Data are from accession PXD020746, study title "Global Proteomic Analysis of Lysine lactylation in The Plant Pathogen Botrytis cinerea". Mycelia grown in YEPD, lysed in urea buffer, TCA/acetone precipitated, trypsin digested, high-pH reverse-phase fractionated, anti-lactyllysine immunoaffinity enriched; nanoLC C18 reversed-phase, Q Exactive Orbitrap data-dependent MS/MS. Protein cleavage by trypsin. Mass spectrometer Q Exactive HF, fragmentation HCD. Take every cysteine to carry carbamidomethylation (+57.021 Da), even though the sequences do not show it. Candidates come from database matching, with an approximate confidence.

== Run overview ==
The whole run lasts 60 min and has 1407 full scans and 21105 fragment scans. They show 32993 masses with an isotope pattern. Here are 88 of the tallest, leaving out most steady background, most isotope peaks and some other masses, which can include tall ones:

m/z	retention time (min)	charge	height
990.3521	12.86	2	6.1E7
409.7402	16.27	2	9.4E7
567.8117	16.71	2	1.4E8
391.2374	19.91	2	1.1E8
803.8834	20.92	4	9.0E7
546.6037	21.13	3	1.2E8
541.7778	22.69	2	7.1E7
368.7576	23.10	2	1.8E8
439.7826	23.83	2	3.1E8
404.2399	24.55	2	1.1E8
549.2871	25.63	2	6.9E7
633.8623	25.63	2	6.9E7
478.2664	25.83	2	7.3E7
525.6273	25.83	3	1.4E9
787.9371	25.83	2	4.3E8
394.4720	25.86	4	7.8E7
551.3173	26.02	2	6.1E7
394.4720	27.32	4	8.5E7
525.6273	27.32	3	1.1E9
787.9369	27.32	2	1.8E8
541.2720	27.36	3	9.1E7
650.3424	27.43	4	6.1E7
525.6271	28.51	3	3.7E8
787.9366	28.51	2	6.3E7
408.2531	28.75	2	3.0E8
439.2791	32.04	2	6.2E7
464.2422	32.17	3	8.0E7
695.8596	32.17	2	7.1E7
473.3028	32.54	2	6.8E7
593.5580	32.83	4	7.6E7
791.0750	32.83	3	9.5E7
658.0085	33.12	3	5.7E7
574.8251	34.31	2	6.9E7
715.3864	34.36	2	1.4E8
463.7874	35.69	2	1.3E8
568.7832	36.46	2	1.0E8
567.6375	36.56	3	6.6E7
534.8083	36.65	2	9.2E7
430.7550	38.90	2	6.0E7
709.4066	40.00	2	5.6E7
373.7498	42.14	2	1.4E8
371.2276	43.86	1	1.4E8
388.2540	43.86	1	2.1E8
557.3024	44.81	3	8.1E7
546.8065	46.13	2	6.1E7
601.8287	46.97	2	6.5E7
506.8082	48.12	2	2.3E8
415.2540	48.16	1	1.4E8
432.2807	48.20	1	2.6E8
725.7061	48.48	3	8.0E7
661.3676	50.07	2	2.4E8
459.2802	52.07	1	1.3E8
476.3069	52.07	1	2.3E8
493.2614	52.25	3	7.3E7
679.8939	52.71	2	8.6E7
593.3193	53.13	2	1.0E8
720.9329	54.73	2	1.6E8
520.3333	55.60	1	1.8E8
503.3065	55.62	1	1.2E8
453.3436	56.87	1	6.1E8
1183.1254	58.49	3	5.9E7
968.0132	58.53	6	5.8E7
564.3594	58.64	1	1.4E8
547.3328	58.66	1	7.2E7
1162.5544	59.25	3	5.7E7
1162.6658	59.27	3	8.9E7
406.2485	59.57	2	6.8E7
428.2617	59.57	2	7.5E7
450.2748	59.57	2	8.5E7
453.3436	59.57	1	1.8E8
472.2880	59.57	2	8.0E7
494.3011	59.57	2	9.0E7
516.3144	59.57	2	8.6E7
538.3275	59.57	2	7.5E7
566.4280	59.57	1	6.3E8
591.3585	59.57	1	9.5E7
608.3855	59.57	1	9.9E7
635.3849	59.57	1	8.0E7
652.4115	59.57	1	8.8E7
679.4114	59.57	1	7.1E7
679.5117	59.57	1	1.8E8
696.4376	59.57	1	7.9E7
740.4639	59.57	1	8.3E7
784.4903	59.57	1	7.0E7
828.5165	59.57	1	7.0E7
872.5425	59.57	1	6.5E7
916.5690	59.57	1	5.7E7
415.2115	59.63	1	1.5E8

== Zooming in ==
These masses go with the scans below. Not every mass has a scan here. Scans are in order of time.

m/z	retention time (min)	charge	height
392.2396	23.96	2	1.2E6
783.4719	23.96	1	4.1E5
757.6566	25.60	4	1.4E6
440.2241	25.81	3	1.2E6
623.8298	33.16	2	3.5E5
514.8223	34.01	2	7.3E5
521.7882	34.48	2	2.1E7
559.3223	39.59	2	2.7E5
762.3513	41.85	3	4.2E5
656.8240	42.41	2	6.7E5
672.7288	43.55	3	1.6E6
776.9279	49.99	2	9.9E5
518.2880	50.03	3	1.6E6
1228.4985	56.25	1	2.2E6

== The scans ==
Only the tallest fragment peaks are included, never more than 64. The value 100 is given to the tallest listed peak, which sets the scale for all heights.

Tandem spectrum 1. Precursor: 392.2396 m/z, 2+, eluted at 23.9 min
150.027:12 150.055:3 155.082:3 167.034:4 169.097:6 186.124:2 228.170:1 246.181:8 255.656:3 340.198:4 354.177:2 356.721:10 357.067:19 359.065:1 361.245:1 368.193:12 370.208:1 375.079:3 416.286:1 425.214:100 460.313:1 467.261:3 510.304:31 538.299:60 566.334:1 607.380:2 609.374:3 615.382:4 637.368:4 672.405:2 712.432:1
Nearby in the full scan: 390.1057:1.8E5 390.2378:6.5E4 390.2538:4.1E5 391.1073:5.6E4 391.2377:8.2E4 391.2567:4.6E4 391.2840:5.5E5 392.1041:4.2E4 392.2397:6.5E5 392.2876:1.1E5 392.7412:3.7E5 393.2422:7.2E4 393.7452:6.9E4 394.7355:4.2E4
Marked peaks:
y2 +VK 246.181
y5 +QQL 615.382
y6 +P 712.432
y6++ 356.721
b2 +AP 169.097
b4 +QQ 425.214
b5 +L 538.299
b6 +V 637.368
y2-H2O 228.170
a5 510.304
a6 609.374
int PQQ 354.177
int QQL 370.208
int PQQL 467.261
int PQQLV 566.334
Top hit: APQQLVK (confidence 90%)

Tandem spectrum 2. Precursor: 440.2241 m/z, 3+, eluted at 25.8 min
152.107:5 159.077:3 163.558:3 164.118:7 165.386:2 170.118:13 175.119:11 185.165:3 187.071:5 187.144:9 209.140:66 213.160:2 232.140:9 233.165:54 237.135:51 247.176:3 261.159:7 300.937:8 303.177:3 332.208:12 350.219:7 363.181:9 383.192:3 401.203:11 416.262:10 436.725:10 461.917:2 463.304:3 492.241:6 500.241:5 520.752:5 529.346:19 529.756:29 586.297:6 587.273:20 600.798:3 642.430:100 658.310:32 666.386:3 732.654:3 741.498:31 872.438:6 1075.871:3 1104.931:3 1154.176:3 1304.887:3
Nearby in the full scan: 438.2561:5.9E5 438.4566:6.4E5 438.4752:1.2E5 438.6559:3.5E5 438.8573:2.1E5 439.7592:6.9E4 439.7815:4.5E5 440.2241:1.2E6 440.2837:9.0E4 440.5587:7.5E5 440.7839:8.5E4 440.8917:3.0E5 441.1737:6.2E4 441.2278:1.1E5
Marked peaks:
y1 +R 175.119
y2 +G 232.140
y3 +M 363.181
y4 +H 500.241
y5 +S 587.273
y6 +A 658.310
y7 +K[hydroxyisobutyryl] 872.438
y7++ 436.725
y9++ +GE 529.756
y10++ +I 586.297
b2 +FI 261.159
y8-H2O++ 492.241
y9-H2O++ 520.752
a2 233.165
int GEK[hydroxyisobutyryl]-H2O 383.192
int GEK[hydroxyisobutyryl] 401.203
Top hit: FIGEK[hydroxyisobutyryl]ASHMGR (confidence 90%)

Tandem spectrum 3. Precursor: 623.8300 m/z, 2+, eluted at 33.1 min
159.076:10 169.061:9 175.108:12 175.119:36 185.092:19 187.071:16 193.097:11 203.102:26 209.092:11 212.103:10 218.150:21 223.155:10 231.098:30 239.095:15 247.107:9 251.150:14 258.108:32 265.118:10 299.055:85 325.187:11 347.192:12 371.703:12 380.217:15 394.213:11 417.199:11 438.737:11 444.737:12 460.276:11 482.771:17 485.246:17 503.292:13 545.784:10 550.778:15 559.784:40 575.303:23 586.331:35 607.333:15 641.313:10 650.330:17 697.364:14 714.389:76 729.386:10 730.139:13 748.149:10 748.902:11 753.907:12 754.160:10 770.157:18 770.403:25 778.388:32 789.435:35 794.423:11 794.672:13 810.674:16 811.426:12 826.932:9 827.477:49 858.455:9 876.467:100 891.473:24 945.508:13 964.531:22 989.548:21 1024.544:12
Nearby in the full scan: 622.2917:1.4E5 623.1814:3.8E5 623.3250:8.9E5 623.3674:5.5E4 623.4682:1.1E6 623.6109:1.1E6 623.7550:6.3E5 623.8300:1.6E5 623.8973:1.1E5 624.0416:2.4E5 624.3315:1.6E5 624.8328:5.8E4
Marked peaks:
y2 +AK 218.150
y3 +E 347.192
y4 +L 460.276
y5 +D 575.303
y6 +K[hydroxyisobutyryl] 789.435
y7 +S 876.467
y7++ 438.737
y8 +L 989.548
b2 +EG 187.071
b3 +A 258.108
b10++ 550.778
y7-H2O 858.455
b2-H2O 169.061
a2 159.076
int SK[hydroxyisobutyryl]D 417.199
Top hit: EGALSK[hydroxyisobutyryl]DLEAK (confidence 75%); or EGAISK[hydroxyisobutyryl]DLEAK (confidence 15%)

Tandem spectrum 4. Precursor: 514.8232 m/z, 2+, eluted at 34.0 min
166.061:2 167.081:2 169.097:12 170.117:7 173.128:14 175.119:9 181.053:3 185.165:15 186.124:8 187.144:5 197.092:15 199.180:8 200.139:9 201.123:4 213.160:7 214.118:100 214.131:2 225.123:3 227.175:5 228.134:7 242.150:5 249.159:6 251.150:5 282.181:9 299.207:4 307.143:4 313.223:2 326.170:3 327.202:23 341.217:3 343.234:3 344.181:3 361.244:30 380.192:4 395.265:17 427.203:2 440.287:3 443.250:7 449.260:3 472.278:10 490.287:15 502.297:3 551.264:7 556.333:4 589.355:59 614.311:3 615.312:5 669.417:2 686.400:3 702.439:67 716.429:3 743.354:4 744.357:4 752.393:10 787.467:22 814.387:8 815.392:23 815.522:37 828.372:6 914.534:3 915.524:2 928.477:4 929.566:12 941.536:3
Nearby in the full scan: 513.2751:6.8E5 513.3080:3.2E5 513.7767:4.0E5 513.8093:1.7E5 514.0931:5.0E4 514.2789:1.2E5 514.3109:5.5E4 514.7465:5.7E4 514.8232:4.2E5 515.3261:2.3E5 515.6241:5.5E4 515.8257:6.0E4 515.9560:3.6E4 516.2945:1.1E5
Marked peaks:
y2 +K[hydroxyisobutyryl]K 361.244
y3 +E 490.287
y4 +V 589.355
y5 +I 702.439
y6 +I 815.522
y7 +N 929.566
b2 +VN 214.118
b3 +I 327.202
b4 +I 440.287
y2-H2O 343.234
y3-H2O 472.278
b2-NH3 197.092
a2 186.124
a3 299.207
int IV-CO 185.165
int II-CO 199.180
int NI-CO 200.139
int IV 213.160
int II 227.175
int NI 228.134
int EK[hydroxyisobutyryl]-H2O 326.170
int NII 341.217
int EK[hydroxyisobutyryl] 344.181
int VEK[hydroxyisobutyryl] 443.250
int IVEK[hydroxyisobutyryl] 556.333
Top hit: VNIIVEK[hydroxyisobutyryl]K (confidence 80%); or VNIIVEKK[hydroxyisobutyryl] (confidence 5%)

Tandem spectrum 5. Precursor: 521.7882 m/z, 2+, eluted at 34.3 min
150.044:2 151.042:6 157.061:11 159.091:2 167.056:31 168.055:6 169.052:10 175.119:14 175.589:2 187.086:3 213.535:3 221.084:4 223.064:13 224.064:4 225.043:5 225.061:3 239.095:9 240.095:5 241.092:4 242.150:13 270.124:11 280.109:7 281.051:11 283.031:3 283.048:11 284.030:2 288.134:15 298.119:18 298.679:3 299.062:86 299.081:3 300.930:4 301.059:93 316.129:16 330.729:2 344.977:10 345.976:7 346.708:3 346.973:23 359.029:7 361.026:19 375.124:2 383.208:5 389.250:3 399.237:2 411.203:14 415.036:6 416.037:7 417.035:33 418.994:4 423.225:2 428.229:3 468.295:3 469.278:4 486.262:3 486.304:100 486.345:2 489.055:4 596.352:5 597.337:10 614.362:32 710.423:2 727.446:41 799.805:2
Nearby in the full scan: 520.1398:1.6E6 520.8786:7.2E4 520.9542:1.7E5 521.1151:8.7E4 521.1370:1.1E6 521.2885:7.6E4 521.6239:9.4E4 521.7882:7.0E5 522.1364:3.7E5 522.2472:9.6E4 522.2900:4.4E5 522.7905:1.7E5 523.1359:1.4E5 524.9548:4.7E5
Marked peaks:
y1 +R 175.119
y2 +K[hydroxyisobutyryl] 389.250
y3 +P 486.304
y4 +Q 614.362
y5 +L 727.446
b2 +EW 316.129
y3-H2O 468.295
y3-NH3 469.278
y4-H2O 596.352
y4-NH3 597.337
y5-NH3 710.423
b2-H2O 298.119
b3-H2O 411.203
a2 288.134
int WLQ 428.229
imm W 159.091
Top hit: EWLQPK[hydroxyisobutyryl]R (confidence 90%)

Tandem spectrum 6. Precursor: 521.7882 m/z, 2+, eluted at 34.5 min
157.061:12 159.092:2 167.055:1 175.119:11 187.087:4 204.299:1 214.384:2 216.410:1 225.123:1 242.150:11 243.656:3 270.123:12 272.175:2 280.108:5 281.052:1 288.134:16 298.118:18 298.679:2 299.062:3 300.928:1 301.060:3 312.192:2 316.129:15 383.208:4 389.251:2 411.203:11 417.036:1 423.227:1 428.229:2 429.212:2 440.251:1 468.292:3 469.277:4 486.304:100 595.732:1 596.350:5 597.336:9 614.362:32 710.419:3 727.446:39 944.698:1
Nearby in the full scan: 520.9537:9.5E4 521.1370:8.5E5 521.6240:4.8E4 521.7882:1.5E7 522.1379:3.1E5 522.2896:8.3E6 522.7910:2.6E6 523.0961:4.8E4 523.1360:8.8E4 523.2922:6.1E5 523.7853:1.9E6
The same precursor as scan 5 and at about the same time. The peaks in common include scan 5's b2, y1, y2, y3, y4 and y5.
Marked peaks:
y1 +R 175.119
y2 +K[hydroxyisobutyryl] 389.251
y3 +P 486.304
y4 +Q 614.362
y5 +L 727.446
b2 +EW 316.129
b3 +L 429.212
y3-H2O 468.292
y3-NH3 469.277
y4-H2O 596.350
y4-NH3 597.336
y5-NH3 710.419
b2-H2O 298.118
b3-H2O 411.203
a2 288.134
int LQ 242.150
int PK[hydroxyisobutyryl] 312.192
int WLQ 428.229
int QPK[hydroxyisobutyryl] 440.251
imm W 159.092
Top hit: EWLQPK[hydroxyisobutyryl]R (confidence 90%)

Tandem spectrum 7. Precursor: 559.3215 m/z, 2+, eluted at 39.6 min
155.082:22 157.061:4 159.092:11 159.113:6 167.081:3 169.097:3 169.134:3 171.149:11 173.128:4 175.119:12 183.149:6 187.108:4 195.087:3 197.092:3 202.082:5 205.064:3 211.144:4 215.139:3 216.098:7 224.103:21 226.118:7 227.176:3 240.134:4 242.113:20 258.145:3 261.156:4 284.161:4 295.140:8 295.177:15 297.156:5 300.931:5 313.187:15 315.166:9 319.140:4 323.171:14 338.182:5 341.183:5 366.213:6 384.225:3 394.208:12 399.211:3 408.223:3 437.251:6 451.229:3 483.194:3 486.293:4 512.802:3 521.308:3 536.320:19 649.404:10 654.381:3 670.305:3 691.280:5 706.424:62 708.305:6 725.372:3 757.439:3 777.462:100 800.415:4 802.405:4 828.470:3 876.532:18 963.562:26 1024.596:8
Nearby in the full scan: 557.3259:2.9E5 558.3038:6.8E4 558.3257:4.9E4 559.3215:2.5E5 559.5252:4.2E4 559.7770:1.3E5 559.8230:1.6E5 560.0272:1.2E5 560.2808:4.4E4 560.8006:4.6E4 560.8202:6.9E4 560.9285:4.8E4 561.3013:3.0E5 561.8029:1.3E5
Marked peaks:
y1 +R 175.119
y2 +Y 338.182
y3 +V 437.251
y4 +V 536.320
y5 +I 649.404
y6 +G 706.424
y7 +A 777.462
y8 +V 876.532
y9 +S 963.562
b2 +GP 155.082
b3 +S 242.113
b4 +V 341.183
b3-H2O 224.103
b4-H2O 323.171
b5-H2O 394.208
b6-H2O 451.229
a4 313.187
int SV-CO 159.113
int SV-H2O 169.097
int SV 187.108
int SVA-H2O 240.134
int SVA 258.145
int PSV 284.161
int SVAG 315.166
Top hit: GPSVAGIVVYR (confidence 99%)

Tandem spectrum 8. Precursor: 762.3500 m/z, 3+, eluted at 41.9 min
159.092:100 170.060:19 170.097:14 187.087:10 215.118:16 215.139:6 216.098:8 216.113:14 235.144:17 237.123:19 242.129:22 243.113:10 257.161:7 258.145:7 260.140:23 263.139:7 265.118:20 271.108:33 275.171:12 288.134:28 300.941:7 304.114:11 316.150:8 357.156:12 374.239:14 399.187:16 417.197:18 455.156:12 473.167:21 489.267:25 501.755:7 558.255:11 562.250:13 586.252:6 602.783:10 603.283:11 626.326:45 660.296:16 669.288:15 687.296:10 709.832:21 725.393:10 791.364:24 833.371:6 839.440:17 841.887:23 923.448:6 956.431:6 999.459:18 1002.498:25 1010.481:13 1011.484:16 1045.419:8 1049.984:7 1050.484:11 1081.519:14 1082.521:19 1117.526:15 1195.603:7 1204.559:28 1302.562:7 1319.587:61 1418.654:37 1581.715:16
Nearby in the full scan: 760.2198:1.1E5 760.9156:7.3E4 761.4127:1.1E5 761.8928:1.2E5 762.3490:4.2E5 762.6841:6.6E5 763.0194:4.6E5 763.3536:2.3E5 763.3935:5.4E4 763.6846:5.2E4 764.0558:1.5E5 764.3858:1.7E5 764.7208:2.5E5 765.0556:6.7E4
Marked peaks:
y2 +QK 275.171
y3 +V 374.239
y4 +D 489.267
y5 +H 626.326
y6 +V 725.393
y7 +N 839.440
y8 +Y 1002.498
y8++ 501.755
y9 +D 1117.526
y10 +S 1204.559
y10++ 602.783
y11 +D 1319.587
y11++ 660.296
y12 +V 1418.654
y12++ 709.832
y13 +Y 1581.715
y13++ 791.364
y14++ +T 841.887
y17++ +SDL 999.459
y18++ +T 1049.984
b2 +WT 288.134
b5 +SDL 603.283
y2-H2O 257.161
y2-NH3 258.145
y11-NH3 1302.562
y14-NH3++ 833.371
b3-H2O 357.156
a2 260.140
int LT 215.139
int YV-CO 235.144
int TY-CO 237.123
int YV 263.139
int TY 265.118
int TSD 304.114
int SDL 316.150
int TSDL 417.197
imm W 159.092
y18++ M+1 1050.484
Top hit: WTSDLTYVDSDYNVHDVQK (confidence 99%)

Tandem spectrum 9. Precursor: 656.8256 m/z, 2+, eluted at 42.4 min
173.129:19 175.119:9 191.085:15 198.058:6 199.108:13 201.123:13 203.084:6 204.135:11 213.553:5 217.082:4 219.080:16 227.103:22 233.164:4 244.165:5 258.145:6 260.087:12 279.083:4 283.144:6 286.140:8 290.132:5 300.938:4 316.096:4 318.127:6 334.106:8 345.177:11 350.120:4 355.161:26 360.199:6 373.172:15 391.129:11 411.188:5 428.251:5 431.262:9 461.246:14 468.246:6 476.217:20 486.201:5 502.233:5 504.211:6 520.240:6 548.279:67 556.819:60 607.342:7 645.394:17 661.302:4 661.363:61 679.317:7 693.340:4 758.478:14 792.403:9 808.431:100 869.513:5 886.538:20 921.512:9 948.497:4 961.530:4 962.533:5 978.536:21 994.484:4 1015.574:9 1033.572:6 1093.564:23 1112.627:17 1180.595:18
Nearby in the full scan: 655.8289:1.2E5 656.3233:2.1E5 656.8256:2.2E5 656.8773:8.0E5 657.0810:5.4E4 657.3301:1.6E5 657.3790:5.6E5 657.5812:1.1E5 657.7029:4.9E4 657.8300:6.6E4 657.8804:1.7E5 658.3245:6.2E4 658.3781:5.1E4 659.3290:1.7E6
Marked peaks:
y1 +R 175.119
y3 +AN 360.199
y4 +T 461.246
y5 +S 548.279
y6 +L 661.363
y7 +F 808.431
y8 +L 921.512
y9 +G 978.536
y10 +D 1093.564
y11 +S 1180.595
b2 +MS 219.080
b3 +D 334.106
b4 +G 391.129
b5 +L 504.211
b3-H2O 316.096
b5-H2O 486.201
a2 191.085
a5 476.217
int LS-CO 173.129
int LS 201.123
int SDG 260.087
int DGL 286.140
int SDGL 373.172
int GLFL 431.262
Top hit: MSDGLFLSTANR selected as M+1 (confidence 99%)

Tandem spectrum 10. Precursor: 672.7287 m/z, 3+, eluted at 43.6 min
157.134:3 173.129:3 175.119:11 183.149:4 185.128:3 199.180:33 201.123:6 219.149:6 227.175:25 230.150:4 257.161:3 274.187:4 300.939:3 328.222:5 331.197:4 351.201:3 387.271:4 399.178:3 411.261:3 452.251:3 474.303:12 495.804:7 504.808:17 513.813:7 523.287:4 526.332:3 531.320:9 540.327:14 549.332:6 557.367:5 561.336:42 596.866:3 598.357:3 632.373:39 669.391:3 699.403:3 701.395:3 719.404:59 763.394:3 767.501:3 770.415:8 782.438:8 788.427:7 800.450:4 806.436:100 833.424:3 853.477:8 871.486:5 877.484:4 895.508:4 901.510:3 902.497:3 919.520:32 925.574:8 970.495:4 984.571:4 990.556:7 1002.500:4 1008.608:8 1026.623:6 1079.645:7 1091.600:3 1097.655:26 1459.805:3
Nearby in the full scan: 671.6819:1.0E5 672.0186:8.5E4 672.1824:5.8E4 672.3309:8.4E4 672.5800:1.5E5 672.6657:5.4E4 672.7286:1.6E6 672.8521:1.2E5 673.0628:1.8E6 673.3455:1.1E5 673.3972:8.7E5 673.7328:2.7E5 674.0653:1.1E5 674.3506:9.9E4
Marked peaks:
y1 +R 175.119
y2 +V 274.187
y3 +I 387.271
y4 +S 474.303
y5 +S 561.336
y6 +A 632.373
y7 +S 719.404
y8 +S 806.436
y9 +L 919.520
y10 +A 990.556
y11 +T 1091.600
y15 1459.805
y18++ +TTK 895.508
b2 +LL 227.175
b3 +T 328.222
b5 +TK 557.367
b7 +PI 767.501
b9 +SA 925.574
b10 +T 1026.623
b10++ 513.813
b11 +A 1097.655
b11++ 549.332
y2-NH3 257.161
y7-H2O 701.395
y7-H2O++ 351.201
y8-H2O 788.427
y9-H2O 901.510
y9-NH3 902.497
b4-H2O 411.261
b10-H2O 1008.608
b10-H2O++ 504.808
b11-H2O 1079.645
b11-H2O++ 540.327
b12-H2O++ 596.866
a2 199.180
int AL-CO 157.134
int IS-CO 173.129
int AL 185.128
int IS 201.123
int TK 230.150
int TTK 331.197
Top hit: LLTTKPISATALSSASSIVR (confidence 99%)

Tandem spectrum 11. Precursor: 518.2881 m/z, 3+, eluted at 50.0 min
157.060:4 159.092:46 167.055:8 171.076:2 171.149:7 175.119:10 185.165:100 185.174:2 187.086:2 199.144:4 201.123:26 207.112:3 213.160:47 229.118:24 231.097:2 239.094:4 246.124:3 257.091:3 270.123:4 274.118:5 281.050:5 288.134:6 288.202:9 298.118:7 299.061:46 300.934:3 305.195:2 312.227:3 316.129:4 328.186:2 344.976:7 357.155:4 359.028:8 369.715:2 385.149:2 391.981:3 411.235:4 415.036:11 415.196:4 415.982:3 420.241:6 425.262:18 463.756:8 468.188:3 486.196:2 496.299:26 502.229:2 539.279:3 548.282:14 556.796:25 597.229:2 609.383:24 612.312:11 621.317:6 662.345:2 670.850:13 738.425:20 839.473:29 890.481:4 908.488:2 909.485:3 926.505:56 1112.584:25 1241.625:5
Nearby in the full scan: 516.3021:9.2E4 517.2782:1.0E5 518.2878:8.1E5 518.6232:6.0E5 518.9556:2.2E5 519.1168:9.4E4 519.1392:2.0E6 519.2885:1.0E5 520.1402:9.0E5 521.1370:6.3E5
Marked peaks:
y1 +R 175.119
y2 +L 288.202
y3 +H 425.262
y4 +A 496.299
y5 +L 609.383
y5++ 305.195
y6 +E 738.425
y6++ 369.715
y7 +T 839.473
y7++ 420.241
y8 +S 926.505
y8++ 463.756
y9 +W 1112.584
y9++ 556.796
y10 +E 1241.625
y10++ 621.317
y11++ +V 670.850
b2 +LV 213.160
b3 +V 312.227
y7-H2O++ 411.235
y8-H2O 908.488
y8-NH3 909.485
y9-NH3++ 548.282
y10-H2O++ 612.312
a2 185.165
int VV-CO 171.149
int VV 199.144
int VE-CO 201.123
int VE 229.118
int TE 231.097
int WS-CO 246.124
int WS 274.118
int EW-CO 288.134
int EW-H2O 298.118
int EW 316.129
int VVE 328.186
int VEW 415.196
int VEWS 502.229
imm W 159.092
Top hit: LVVEWSTELAHLR (confidence 99%)

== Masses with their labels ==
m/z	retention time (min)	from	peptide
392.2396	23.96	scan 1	APQQLVK
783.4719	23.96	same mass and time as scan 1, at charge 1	APQQLVK
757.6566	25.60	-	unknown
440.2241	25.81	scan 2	FIGEK[hydroxyisobutyryl]ASHMGR
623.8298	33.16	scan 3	EGALSK[hydroxyisobutyryl]DLEAK (I or L uncertain)
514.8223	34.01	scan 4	VNIIVEK[hydroxyisobutyryl]K (site uncertain)
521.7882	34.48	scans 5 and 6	EWLQPK[hydroxyisobutyryl]R
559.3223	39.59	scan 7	GPSVAGIVVYR
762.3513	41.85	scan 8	WTSDLTYVDSDYNVHDVQK
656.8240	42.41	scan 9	MSDGLFLSTANR selected as M+1
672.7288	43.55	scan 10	LLTTKPISATALSSASSIVR
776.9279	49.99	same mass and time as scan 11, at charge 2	LVVEWSTELAHLR
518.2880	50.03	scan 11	LVVEWSTELAHLR
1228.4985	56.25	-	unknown